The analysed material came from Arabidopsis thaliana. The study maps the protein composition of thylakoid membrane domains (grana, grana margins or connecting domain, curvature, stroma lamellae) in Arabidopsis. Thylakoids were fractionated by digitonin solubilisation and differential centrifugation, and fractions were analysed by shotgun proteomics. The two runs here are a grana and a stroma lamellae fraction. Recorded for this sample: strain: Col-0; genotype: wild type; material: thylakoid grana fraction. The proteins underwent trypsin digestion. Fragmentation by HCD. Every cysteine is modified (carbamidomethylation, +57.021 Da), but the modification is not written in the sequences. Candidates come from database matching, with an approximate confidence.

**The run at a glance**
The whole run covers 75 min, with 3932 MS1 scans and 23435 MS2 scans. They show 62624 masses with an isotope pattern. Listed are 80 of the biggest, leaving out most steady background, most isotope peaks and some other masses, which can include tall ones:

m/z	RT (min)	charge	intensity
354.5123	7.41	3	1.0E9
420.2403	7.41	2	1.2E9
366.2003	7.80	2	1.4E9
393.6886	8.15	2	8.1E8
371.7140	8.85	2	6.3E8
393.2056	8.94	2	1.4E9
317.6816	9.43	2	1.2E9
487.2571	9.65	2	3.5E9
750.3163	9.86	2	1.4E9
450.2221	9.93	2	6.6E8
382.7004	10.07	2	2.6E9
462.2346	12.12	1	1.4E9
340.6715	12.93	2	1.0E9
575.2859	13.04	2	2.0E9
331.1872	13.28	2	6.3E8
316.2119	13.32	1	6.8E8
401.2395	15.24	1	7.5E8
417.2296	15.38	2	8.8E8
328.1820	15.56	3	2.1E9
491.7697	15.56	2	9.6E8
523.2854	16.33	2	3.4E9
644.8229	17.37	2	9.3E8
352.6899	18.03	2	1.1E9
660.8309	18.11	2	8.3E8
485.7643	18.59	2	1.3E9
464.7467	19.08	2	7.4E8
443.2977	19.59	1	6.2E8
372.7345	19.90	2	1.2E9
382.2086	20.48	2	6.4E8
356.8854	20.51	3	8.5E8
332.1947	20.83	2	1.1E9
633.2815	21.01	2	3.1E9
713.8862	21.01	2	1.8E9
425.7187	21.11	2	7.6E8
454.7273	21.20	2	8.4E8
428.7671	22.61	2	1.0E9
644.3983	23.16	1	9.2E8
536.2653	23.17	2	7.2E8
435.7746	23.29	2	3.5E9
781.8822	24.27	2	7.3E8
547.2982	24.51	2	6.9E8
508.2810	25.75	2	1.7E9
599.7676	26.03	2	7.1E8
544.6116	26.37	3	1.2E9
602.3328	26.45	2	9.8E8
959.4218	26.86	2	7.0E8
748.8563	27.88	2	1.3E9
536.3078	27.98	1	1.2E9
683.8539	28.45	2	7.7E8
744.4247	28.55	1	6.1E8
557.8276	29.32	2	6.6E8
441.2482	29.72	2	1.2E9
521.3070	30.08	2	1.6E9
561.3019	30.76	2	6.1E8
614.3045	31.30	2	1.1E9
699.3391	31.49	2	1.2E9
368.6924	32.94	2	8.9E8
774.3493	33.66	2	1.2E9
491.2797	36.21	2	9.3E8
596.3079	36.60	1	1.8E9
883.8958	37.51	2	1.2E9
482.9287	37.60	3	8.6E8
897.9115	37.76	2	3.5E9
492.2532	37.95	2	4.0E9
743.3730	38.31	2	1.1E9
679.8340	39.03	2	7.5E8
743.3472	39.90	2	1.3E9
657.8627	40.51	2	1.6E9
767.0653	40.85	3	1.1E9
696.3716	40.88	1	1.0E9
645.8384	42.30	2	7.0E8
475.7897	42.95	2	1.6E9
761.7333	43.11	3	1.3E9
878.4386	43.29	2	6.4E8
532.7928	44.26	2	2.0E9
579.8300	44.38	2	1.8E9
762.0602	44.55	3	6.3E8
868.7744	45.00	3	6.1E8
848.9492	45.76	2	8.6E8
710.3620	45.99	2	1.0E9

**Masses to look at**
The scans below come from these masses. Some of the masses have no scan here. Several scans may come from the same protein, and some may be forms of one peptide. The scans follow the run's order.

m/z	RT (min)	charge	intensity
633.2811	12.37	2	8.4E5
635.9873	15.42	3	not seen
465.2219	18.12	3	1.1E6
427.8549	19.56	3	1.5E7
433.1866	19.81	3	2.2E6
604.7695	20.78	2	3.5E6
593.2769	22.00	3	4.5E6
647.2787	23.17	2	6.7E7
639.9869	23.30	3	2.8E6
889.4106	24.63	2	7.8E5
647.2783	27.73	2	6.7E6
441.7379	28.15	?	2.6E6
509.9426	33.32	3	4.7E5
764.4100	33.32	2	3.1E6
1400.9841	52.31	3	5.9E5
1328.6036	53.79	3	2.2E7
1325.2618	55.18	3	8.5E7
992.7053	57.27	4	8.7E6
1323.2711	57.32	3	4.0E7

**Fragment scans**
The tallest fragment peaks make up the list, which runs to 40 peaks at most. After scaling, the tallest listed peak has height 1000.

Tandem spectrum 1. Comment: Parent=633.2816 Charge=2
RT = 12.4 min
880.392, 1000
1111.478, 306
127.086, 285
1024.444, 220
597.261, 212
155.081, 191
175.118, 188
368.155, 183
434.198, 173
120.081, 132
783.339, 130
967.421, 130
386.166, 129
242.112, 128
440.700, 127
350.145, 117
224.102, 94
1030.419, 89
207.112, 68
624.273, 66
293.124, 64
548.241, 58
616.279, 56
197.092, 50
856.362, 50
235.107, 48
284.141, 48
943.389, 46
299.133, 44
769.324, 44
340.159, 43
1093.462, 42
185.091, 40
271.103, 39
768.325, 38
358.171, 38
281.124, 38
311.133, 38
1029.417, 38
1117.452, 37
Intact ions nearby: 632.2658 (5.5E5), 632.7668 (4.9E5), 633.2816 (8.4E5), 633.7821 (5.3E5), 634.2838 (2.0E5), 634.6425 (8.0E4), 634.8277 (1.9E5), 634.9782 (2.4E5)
Identified fragments: 175.12 y1 +R, 434.20 y4 +GSD, 597.26 y5 +Y, 783.34 y6 +W, 880.39 y7 +P, 440.70 y7(2+), 967.42 y8 +S, 1024.44 y9 +G, 1111.48 y10 +S, 155.08 b2 +GP, 242.11 b3 +S, 299.13 b4 +G, 386.17 b5 +S, 1093.46 y10-H2O, 224.10 b3-H2O, 281.12 b4-H2O, 368.16 b5-H2O, 127.09 a2, 358.17 a5, 624.27 parent-H2O(2+), 185.09 PS internal, 284.14 PW internal
Candidate sequences:
  GPSGSPWYGSDR, 0.99
Protein: Chlorophyll a-b binding protein 2, chloroplastic (LHCB1.1, P0CJ48) (or a close relative)

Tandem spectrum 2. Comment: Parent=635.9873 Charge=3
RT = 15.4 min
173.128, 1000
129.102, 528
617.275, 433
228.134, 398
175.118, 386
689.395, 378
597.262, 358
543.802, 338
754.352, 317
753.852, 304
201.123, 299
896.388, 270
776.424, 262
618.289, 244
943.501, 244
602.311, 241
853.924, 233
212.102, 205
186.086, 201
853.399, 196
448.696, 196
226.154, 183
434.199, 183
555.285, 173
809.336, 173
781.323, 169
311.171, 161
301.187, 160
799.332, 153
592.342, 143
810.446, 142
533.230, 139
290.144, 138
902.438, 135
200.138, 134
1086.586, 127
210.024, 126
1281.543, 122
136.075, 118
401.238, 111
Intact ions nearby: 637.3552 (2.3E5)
Relative to scan 1, this peptide measures about 640.39 Da heavier. Shared peaks include that scan's y1, y4 and y5.
Identified fragments: 175.12 y1 +R, 290.14 y2 +D, 434.20 y4 +GS, 597.26 y5 +Y, 799.33 y6 +W[Oxidation], 896.39 y7 +P, 448.70 y7(2+), 1281.54 y12, 753.85 y14(2+) +PK, 201.12 b2 +TV, 781.32 y6-H2O, 173.13 a2, 136.08 immonium Y, 754.35 y14(2+) iso1
Candidate sequences:
  TVAKPKGPSGSPW[Oxidation]YGSDR, 0.75
Protein: Chlorophyll a-b binding protein 2, chloroplastic (LHCB1.1, P0CJ48) (or a close relative), if the peptide is right

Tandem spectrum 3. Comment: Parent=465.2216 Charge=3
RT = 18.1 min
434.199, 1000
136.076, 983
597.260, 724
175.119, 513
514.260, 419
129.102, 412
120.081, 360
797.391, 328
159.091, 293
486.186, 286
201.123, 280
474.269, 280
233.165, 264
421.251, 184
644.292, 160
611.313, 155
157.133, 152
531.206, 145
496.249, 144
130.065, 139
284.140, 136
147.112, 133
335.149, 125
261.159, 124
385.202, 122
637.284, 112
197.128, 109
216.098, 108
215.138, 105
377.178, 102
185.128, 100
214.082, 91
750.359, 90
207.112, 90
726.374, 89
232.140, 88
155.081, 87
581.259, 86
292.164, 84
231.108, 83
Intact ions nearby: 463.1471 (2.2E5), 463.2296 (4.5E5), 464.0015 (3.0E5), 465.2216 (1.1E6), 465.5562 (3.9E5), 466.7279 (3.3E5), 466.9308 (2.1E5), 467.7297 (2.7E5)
Relative to scan 1, this peptide measures about 128.09 Da heavier. The peaks in common include that scan's y1, y4 and y5. Shifted by that mass: scan 1's b5 to 514.26 (b6 here).
Identified fragments: 175.12 y1 +R, 377.18 y3 +SD, 434.20 y4 +G, 597.26 y5 +Y, 514.26 b6, 611.31 b7 +P, 797.39 b8 +W, 496.25 b6-H2O, 155.08 GP internal, 284.14 PW internal, 136.08 immonium Y, 159.09 immonium W
Candidate sequences:
  KGPSGSPWYGSDR, 0.99
Protein: Chlorophyll a-b binding protein 2, chloroplastic (LHCB1.1, P0CJ48) (or a close relative)

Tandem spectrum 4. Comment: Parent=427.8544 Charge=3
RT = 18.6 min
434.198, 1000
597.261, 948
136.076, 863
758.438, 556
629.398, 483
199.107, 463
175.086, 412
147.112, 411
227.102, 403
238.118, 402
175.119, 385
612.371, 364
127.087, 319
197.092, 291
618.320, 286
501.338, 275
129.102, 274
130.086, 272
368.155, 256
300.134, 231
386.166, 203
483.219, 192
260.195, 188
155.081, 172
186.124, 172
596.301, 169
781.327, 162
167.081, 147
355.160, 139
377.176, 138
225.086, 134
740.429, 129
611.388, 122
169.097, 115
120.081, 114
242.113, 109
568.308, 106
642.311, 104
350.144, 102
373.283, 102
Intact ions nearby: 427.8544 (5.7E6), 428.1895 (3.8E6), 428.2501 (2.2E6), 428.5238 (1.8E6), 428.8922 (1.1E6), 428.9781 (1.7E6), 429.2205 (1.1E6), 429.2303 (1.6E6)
Relative to scan 1, this peptide measures about 15.99 Da heavier. The peaks in common include that scan's b2, b3, b5, y1, y4 and y5.
Identified fragments: 175.12 y1 +R, 377.18 y3 +SD, 434.20 y4 +G, 597.26 y5 +Y, 155.08 b2 +GP, 242.11 b3 +S, 386.17 b5 +GS, 483.22 b6 +P, 781.33 y6-H2O, 368.16 b5-H2O, 127.09 a2, 300.13 PW[Oxidation] internal, 136.08 immonium Y
Candidate sequences:
  GPSGSPW[Oxidation]YGSDR, 0.65
  GPSGSP[Oxidation]WYGSDR, 0.05
These differ only in where the modification sits.
Protein: Chlorophyll a-b binding protein 2, chloroplastic (LHCB1.1, P0CJ48) (or a close relative), if the peptide is right

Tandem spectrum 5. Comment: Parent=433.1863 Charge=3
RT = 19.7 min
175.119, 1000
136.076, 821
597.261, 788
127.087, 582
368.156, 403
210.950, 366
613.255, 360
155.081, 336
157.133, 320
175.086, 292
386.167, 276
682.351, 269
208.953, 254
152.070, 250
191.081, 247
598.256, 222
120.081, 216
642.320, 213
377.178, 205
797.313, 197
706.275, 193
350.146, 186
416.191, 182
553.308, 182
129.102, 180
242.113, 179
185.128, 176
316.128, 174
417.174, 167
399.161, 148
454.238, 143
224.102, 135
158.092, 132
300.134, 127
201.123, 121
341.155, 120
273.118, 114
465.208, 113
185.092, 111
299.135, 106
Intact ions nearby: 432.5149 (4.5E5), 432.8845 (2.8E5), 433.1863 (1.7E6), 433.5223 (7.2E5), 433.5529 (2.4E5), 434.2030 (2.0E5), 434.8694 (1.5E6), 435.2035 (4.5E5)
Relative to scan 1, this peptide measures about 31.99 Da heavier. The peaks in common include that scan's b2, b3, b4, b5, y1 and y5.
Identified fragments: 175.12 y1 +R, 377.18 y3 +SD, 597.26 y5 +YG, 155.08 b2 +GP, 242.11 b3 +S, 299.14 b4 +G, 386.17 b5 +S, 158.09 y1-NH3, 273.12 y2-NH3, 416.19 y4-H2O, 417.17 y4-NH3, 797.31 y6-H2O, 399.16 y6-H2O(2+), 224.10 b3-H2O, 368.16 b5-H2O, 465.21 b6-H2O, 127.09 a2, 185.09 PS internal, 316.13 PW[Dioxidation] internal, 136.08 immonium Y
Candidate sequences:
  GPSGSPW[Dioxidation]YGSDR, 0.90
Protein: Chlorophyll a-b binding protein 2, chloroplastic (LHCB1.1, P0CJ48) (or a close relative)

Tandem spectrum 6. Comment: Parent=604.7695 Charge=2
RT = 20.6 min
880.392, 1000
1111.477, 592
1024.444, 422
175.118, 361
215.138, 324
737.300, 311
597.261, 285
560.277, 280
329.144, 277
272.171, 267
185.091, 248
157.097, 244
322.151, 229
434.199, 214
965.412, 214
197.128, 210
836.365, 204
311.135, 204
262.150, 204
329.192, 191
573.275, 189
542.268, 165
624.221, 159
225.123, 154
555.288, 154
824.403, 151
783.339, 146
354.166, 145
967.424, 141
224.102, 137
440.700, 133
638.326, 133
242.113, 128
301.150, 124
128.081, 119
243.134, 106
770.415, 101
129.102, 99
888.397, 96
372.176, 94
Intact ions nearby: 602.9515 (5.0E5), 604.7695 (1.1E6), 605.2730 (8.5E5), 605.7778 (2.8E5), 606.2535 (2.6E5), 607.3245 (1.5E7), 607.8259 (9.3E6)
Compared with scan 1, the neutral mass is about 57.02 Da lighter. The peaks in common include that scan's y4, y5, y6, y7, y7(2+), y8, y9 and y10. Moved by the same mass: scan 1's b3 to 185.09 (b2 here), b4 to 242.11 (b3 here), b5 to 329.14 (b4 here).
Identified fragments: 175.12 y1 +R, 434.20 y4 +GSD, 597.26 y5 +Y, 783.34 y6 +W, 880.39 y7 +P, 440.70 y7(2+), 967.42 y8 +S, 1024.44 y9 +G, 1111.48 y10 +S, 185.09 b2 +PS, 242.11 b3 +G, 329.14 b4 +S, 224.10 b3-H2O, 311.14 b4-H2O, 157.10 a2, 301.15 a4
Candidate sequences:
  PSGSPWYGSDR, 0.99
Protein: Chlorophyll a-b binding protein 2, chloroplastic (LHCB1.1, P0CJ48) (or a close relative)

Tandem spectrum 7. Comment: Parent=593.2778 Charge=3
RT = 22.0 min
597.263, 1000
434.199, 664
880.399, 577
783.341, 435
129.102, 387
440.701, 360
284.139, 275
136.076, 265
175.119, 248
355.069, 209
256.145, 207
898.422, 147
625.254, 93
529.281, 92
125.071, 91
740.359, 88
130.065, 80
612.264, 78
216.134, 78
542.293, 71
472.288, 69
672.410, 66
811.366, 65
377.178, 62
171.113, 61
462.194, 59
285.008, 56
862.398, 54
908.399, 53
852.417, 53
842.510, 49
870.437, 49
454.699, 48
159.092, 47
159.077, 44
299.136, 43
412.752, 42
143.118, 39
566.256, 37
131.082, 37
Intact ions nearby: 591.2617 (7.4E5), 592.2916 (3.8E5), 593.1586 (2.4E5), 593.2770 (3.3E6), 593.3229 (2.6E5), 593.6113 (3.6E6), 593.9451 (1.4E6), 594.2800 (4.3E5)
Identified fragments: 175.12 y1 +R, 377.18 y3 +SD, 434.20 y4 +G, 597.26 y5 +Y, 299.14 y5(2+), 783.34 y6 +W, 880.40 y7 +P, 440.70 y7(2+), 159.08 b2 +AS, 542.29 b6, 898.42 b10, 131.08 a2, 870.44 a10, 216.13 SK internal, 256.15 PW-CO internal, 284.14 PW internal, 136.08 immonium Y, 159.09 immonium W
Candidate sequences:
  ASKPTGPSGS[Formyl]PWYGSDR, 0.45
  ASKPTGPS[Formyl]GSPWYGSDR, 0.40
These differ only in where the modification sits.
Protein: a variant or close relative of Chlorophyll a-b binding protein 2, chloroplastic (LHCB1.1, P0CJ48)

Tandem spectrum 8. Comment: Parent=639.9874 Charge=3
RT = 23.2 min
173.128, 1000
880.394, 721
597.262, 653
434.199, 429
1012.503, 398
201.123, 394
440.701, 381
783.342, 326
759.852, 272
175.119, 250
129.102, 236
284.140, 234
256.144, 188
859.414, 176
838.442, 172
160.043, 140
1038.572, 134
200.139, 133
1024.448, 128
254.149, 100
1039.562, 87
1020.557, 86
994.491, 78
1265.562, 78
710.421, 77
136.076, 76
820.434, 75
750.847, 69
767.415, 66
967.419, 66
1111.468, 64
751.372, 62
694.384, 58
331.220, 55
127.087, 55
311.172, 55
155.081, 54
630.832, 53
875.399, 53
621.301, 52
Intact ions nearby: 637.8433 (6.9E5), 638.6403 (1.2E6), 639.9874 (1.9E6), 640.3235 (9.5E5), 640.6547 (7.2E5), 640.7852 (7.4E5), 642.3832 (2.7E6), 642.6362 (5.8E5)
Relative to scan 3, this peptide measures about 524.30 Da heavier. The peaks in common include scan 3's y1, y4 and y5.
Identified fragments: 175.12 y1 +R, 434.20 y4 +GSD, 597.26 y5 +Y, 783.34 y6 +W, 880.39 y7 +P, 440.70 y7(2+), 967.42 y8 +S, 1024.45 y9 +G, 1265.56 y12 +GPS, 759.85 y14(2+) +PK[Formyl], 859.41 y16(2+) +AK, 201.12 b2 +TV, 710.42 b7, 750.85 y14-H2O(2+), 254.15 b3-H2O, 173.13 a2, 127.09 GP-CO internal, 155.08 GP internal, 200.14 AK internal, 256.14 PW-CO internal, 284.14 PW internal, 311.17 PK[Formyl]G internal, 136.08 immonium Y
Candidate sequences:
  TVAKPK[Formyl]GPSGSPWYGSDR, 0.80
  TVAK[Formyl]PKGPSGSPWYGSDR, 0.05
These differ only in where the modification sits.
Protein: Chlorophyll a-b binding protein 2, chloroplastic (LHCB1.1, P0CJ48) (or a close relative)

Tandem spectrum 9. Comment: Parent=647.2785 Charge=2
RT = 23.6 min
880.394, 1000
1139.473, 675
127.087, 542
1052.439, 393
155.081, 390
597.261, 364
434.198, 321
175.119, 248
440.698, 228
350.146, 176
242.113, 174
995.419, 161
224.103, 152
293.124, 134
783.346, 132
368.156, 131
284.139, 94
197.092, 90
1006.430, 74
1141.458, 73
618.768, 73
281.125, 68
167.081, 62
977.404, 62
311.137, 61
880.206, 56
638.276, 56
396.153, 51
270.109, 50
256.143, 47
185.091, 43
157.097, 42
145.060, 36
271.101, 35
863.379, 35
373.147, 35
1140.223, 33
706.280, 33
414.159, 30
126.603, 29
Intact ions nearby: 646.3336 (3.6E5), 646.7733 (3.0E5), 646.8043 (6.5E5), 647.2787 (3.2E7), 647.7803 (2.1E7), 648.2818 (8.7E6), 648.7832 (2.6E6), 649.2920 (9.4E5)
Against scan 1, this peptide measures about 27.99 Da heavier. The peaks in common include that scan's b2, b3, y1, y4, y5, y6, y7 and y7(2+). Moved by the same mass: scan 1's b5 to 414.16, y8 to 995.42, y9 to 1052.44, y10 to 1139.47.
Identified fragments: 175.12 y1 +R, 434.20 y4 +GSD, 597.26 y5 +Y, 783.35 y6 +W, 880.39 y7 +P, 440.70 y7(2+), 995.42 y8 +S[Formyl], 1052.44 y9 +G, 1139.47 y10 +S, 618.77 y11(2+) +P, 155.08 b2 +GP, 242.11 b3 +S, 414.16 b5 +GS[Formyl], 977.40 y8-H2O, 224.10 b3-H2O, 281.13 b4-H2O, 396.15 b5-H2O, 127.09 a2, 638.28 parent-H2O(2+), 145.06 SG internal, 157.10 PS-CO internal, 167.08 PS-H2O internal, 185.09 PS internal, 256.14 PW-CO internal, 270.11 GS[Formyl]P internal, 284.14 PW internal, 706.28 PWYGSD internal
Candidate sequences:
  GPSGS[Formyl]PWYGSDR, 0.90
Protein: Chlorophyll a-b binding protein 2, chloroplastic (LHCB1.1, P0CJ48) (or a close relative)

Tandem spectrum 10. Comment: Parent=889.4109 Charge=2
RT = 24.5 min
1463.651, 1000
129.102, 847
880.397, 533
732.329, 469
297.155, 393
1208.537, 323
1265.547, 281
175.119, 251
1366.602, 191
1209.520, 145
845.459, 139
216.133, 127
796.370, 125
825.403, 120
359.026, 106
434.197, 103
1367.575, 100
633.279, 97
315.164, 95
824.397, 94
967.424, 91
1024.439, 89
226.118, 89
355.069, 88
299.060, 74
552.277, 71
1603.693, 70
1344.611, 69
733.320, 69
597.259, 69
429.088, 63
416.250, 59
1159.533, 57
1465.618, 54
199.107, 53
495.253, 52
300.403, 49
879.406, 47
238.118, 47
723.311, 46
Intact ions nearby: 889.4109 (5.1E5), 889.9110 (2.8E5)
Against scan 9, the neutral mass is about 484.26 Da heavier. Shared peaks include scan 9's y1, y4, y5 and y7.
Identified fragments: 175.12 y1 +R, 434.20 y4 +GSD, 597.26 y5 +Y, 880.40 y7 +PW, 967.42 y8 +S, 1024.44 y9 +G, 1208.54 y11 +PS, 1265.55 y12 +G, 633.28 y12(2+), 1366.60 y13 +T, 1463.65 y14 +P, 732.33 y14(2+), 796.37 y15(2+) +K, 315.16 b3 +AS[Formyl]K, 1344.61 b13, 1603.69 b16 +GSD, 297.16 b3-H2O, 495.25 b5-H2O, 552.28 b6-H2O, 199.11 PT internal
Candidate sequences:
  AS[Formyl]KPTGPSGSPWYGSDR, 0.55
  [Formyl]-ASKPTGPSGSPWYGSDR, 0.30
These differ only in where the modification sits.
Protein: a variant or close relative of Chlorophyll a-b binding protein 2, chloroplastic (LHCB1.1, P0CJ48)

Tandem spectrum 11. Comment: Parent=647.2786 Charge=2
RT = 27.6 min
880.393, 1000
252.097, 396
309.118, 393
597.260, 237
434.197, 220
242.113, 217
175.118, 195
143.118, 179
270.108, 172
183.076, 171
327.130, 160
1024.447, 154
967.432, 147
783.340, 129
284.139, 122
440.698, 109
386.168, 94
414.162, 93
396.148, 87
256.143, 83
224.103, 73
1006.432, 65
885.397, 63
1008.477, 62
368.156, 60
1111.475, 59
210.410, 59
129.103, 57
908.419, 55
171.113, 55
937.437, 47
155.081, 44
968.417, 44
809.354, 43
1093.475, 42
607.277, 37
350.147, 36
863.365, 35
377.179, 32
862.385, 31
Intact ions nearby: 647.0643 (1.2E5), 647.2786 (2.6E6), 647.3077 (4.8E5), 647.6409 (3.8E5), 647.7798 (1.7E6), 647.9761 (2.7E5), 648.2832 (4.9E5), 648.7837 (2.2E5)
The same precursor as scan 9, but 4 min later. A modification may sit on another residue here, which would move the fragments between the two sites. Shared peaks include scan 9's b5, y1, y4, y5, y6, y7 and y7(2+).
Identified fragments: 175.12 y1 +R, 377.18 y3 +SD, 434.20 y4 +G, 597.26 y5 +Y, 783.34 y6 +W, 880.39 y7 +P, 440.70 y7(2+), 967.43 y8 +S, 1024.45 y9 +G, 1111.48 y10 +S, 183.08 b2 +[Formyl]-GP, 270.11 b3 +S, 327.13 b4 +G, 414.16 b5 +S, 862.39 y7-H2O, 863.37 y7-NH3, 1006.43 y9-H2O, 1093.48 y10-H2O, 252.10 b3-H2O, 309.12 b4-H2O, 396.15 b5-H2O, 155.08 a2, 242.11 a3, 386.17 a5, 256.14 PW-CO internal, 284.14 PW internal, 350.15 WY internal
Candidate sequences:
  [Formyl]-GPSGSPWYGSDR, 0.90
Protein: Chlorophyll a-b binding protein 2, chloroplastic (LHCB1.1, P0CJ48) (or a close relative)

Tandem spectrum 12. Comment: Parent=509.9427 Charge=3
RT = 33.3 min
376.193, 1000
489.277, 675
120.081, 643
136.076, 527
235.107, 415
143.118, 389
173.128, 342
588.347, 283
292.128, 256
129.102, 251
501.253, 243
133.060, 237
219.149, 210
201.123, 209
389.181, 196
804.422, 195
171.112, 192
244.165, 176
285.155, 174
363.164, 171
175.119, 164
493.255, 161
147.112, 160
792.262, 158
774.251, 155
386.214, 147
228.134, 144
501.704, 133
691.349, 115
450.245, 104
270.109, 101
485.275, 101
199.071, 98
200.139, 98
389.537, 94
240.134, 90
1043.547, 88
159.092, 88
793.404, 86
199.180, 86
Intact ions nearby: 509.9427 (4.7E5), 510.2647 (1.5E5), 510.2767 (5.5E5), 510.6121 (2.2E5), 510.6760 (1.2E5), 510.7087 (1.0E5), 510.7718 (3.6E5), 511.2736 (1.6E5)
Identified fragments: 175.12 y1 +R, 376.19 y4 +GSG, 489.28 y5 +L, 588.35 y6 +V, 804.42 y8 +SE, 1043.55 y11 +PAA, 171.11 b2 +AV, 285.16 b3 +N, 485.28 b5 +LS, 143.12 a2, 240.13 PAA internal
Candidate sequences:
  AVNLSPAASEVLGSGR, 0.99
Protein: Chlorophyll a-b binding protein 2, chloroplastic (LHCB1.1, P0CJ48)

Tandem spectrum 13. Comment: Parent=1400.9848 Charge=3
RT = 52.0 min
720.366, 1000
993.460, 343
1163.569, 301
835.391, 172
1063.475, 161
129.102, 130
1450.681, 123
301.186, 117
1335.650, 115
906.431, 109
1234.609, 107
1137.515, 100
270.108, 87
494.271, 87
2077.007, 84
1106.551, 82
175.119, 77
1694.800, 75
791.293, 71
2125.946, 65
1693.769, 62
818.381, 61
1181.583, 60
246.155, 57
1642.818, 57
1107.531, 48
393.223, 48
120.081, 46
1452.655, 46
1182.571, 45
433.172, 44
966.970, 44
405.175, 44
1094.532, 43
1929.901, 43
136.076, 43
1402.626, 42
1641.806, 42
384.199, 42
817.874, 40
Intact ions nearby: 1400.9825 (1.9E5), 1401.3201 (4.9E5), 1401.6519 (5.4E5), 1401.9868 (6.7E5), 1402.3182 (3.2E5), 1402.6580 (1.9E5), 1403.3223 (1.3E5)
Identified fragments: 175.12 y1 +R, 246.16 y2 +A, 393.22 y3 +F, 494.27 y4 +T, 720.37 y6 +PE, 835.39 y7 +D, 906.43 y8 +A, 993.46 y9 +S, 1106.55 y10 +L, 1163.57 y11 +G, 1234.61 y12 +A, 1335.65 y13 +T, 1450.68 y14 +D, 1693.77 y16 +GW, 2125.95 y20, 1063.48 y20(2+), 1181.58 b11, 1641.81 b15, 270.11 PGD internal, 405.18 GP[Oxidation]FS internal, 433.17 PGDY internal, 120.08 immonium F, 136.08 immonium Y, 1642.82 b15 iso1
Candidate sequences:
  VKYLGP[Oxidation]FSGESPSYLTGEFPGDYGWDTAGLSADPETFAR, 0.30
Protein: Chlorophyll a-b binding protein 2, chloroplastic (LHCB1.1, P0CJ48) (or a close relative), if the peptide is right

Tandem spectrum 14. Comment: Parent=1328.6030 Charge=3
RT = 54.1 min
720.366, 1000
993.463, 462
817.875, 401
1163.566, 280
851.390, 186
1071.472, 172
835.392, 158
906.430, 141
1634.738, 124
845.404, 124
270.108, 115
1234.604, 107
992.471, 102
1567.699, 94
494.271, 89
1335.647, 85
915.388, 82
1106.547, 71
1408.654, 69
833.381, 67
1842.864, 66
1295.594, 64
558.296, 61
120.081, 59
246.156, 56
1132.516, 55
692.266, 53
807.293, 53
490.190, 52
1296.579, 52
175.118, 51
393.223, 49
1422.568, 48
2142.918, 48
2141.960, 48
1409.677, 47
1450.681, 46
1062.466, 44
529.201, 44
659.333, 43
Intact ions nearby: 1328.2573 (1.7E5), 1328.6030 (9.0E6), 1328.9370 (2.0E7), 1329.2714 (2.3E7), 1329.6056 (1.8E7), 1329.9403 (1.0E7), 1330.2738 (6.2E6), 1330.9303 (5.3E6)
Identified fragments: 175.12 y1 +R, 246.16 y2 +A, 393.22 y3 +F, 494.27 y4 +T, 720.37 y6 +PE, 835.39 y7 +D, 906.43 y8 +A, 993.46 y9 +S, 1106.55 y10 +L, 1163.57 y11 +G, 1234.60 y12 +A, 1335.65 y13 +T, 1450.68 y14 +D, 1071.47 y20(2+), 851.39 b8, 1295.59 b12, 1842.86 b17, 1062.47 y20-H2O(2+), 833.38 b8-H2O, 692.27 P[Oxidation]GDYGW internal, 120.08 immonium F
Candidate sequences:
  YLGPFSGEPPSYLTGEFP[Oxidation]GDYGWDTAGLSADPETFAR, 0.55
  YLGPFSGEPPSYLTGEFPGDYGW[Oxidation]DTAGLSADPETFAR, 0.20
These differ only in where the modification sits.
Protein: a variant or close relative of Chlorophyll a-b binding protein 2, chloroplastic (LHCB1.1, P0CJ48), if the peptide is right

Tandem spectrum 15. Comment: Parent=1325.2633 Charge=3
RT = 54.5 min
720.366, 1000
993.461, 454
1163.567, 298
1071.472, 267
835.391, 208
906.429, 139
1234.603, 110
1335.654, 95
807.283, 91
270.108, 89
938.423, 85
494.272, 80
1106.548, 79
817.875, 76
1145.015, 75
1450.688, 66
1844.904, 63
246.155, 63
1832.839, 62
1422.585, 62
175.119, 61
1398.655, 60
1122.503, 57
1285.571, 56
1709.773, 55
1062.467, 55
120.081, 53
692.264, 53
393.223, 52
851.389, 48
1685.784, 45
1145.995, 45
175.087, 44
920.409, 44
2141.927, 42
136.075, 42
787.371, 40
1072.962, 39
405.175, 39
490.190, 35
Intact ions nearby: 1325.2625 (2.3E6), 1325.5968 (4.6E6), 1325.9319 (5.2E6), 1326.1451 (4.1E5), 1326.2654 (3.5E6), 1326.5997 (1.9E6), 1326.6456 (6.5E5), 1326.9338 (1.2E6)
Identified fragments: 175.12 y1 +R, 246.16 y2 +A, 393.22 y3 +F, 494.27 y4 +T, 720.37 y6 +PE, 835.39 y7 +D, 906.43 y8 +A, 993.46 y9 +S, 1106.55 y10 +L, 1163.57 y11 +G, 1234.60 y12 +A, 1335.65 y13 +T, 1450.69 y14 +D, 1709.77 y16 +GW[Oxidation], 2141.93 y20, 1071.47 y20(2+), 1145.02 y21(2+) +F, 851.39 b8, 938.42 b9 +S, 1122.50 b11 +PS, 1285.57 b12 +Y, 1398.66 b13 +L, 1832.84 b17, 817.88 y15-H2O(2+), 1062.47 y20-H2O(2+), 920.41 b9-H2O, 270.11 PGD internal, 490.19 W[Oxidation]DTA internal, 692.26 PGDYGW[Oxidation] internal, 120.08 immonium F, 136.08 immonium Y
Candidate sequences:
  YLGPFSGESPSYLTGEFPGDYGW[Oxidation]DTAGLSADPETFAR, 0.60
  YLGPFSGESPSYLTGEFP[Oxidation]GDYGWDTAGLSADPETFAR, 0.10
These differ only in where the modification sits.
Protein: Chlorophyll a-b binding protein 2, chloroplastic (LHCB1.1, P0CJ48) (or a close relative), if the peptide is right

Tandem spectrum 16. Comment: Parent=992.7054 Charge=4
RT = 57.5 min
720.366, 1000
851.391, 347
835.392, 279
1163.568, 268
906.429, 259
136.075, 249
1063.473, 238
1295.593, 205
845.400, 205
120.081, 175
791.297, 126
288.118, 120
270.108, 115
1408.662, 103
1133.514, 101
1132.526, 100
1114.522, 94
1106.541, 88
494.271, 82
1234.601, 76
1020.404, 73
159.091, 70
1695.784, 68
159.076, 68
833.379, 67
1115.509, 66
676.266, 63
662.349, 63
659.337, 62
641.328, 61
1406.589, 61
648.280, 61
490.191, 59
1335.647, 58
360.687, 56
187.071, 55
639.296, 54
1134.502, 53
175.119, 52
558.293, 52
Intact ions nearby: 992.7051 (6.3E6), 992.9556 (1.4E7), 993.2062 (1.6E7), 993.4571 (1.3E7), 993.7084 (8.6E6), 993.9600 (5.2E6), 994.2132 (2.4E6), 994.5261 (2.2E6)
Identified fragments: 175.12 y1 +R, 494.27 y4 +TFA, 720.37 y6 +PE, 360.69 y6(2+), 835.39 y7 +D, 906.43 y8 +A, 1106.54 y10 +LS, 1163.57 y11 +G, 1234.60 y12 +A, 1335.65 y13 +T, 1063.47 y20(2+), 851.39 b8, 1132.53 b11 +PPS, 1295.59 b12 +Y, 1408.66 b13 +L, 1695.78 b16 +TGE, 833.38 b8-H2O, 1114.52 b11-H2O, 159.08 TG internal, 187.07 GE internal, 270.11 PGD internal, 288.12 TGE internal, 490.19 PGDYG internal, 558.29 PPSYL internal, 659.34 PPSYLT internal, 676.27 PGDYGW internal, 120.08 immonium F, 136.08 immonium Y, 159.09 immonium W
Candidate sequences:
  YLGPFSGEPPSYLTGEFPGDYGWDTAGLSADPETFAR, 0.90
Protein: a variant or close relative of Chlorophyll a-b binding protein 2, chloroplastic (LHCB1.1, P0CJ48)

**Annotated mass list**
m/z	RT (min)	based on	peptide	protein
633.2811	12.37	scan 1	GPSGSPWYGSDR	LHCB1.1 (or a close relative)
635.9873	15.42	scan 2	TVAKPKGPSGSPW[Oxidation]YGSDR (uncertain)	LHCB1.1 (or a close relative), if the peptide is right
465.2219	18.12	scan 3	KGPSGSPWYGSDR	LHCB1.1 (or a close relative)
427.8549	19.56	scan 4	GPSGSPW[Oxidation]YGSDR (uncertain)	LHCB1.1 (or a close relative), if the peptide is right
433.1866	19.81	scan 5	GPSGSPW[Dioxidation]YGSDR	LHCB1.1 (or a close relative)
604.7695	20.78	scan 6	PSGSPWYGSDR	LHCB1.1 (or a close relative)
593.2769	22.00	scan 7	ASKPTGPSGS[Formyl]PWYGSDR (site uncertain)	a variant or close relative of LHCB1.1
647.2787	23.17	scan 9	GPSGS[Formyl]PWYGSDR	LHCB1.1 (or a close relative)
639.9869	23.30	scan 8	TVAKPK[Formyl]GPSGSPWYGSDR (site uncertain)	LHCB1.1 (or a close relative)
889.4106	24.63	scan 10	AS[Formyl]KPTGPSGSPWYGSDR (site uncertain)	a variant or close relative of LHCB1.1
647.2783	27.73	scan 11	[Formyl]-GPSGSPWYGSDR	LHCB1.1 (or a close relative)
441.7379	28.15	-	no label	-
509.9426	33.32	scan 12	AVNLSPAASEVLGSGR	LHCB1.1
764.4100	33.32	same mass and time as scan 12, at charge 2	AVNLSPAASEVLGSGR	LHCB1.1
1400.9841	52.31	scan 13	VKYLGP[Oxidation]FSGESPSYLTGEFPGDYGWDTAGLSADPETFAR (only a guess)	LHCB1.1 (or a close relative), if the peptide is right
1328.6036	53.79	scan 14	YLGPFSGEPPSYLTGEFP[Oxidation]GDYGWDTAGLSADPETFAR (uncertain)	a variant or close relative of LHCB1.1, if the peptide is right
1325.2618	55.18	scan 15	YLGPFSGESPSYLTGEFPGDYGW[Oxidation]DTAGLSADPETFAR (uncertain)	LHCB1.1 (or a close relative), if the peptide is right
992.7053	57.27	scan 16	YLGPFSGEPPSYLTGEFPGDYGWDTAGLSADPETFAR	a variant or close relative of LHCB1.1
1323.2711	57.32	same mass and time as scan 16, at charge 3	YLGPFSGEPPSYLTGEFPGDYGWDTAGLSADPETFAR	a variant or close relative of LHCB1.1

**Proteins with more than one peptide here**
- Scans 1, 3, 5, 6, 7, 8, 9, 10, 11, 12 and 16: 7 peptides of Chlorophyll a-b binding protein 2, chloroplastic (LHCB1.1, P0CJ48) or of its close relatives. Scans 2, 4, 13, 14 and 15 may belong here too.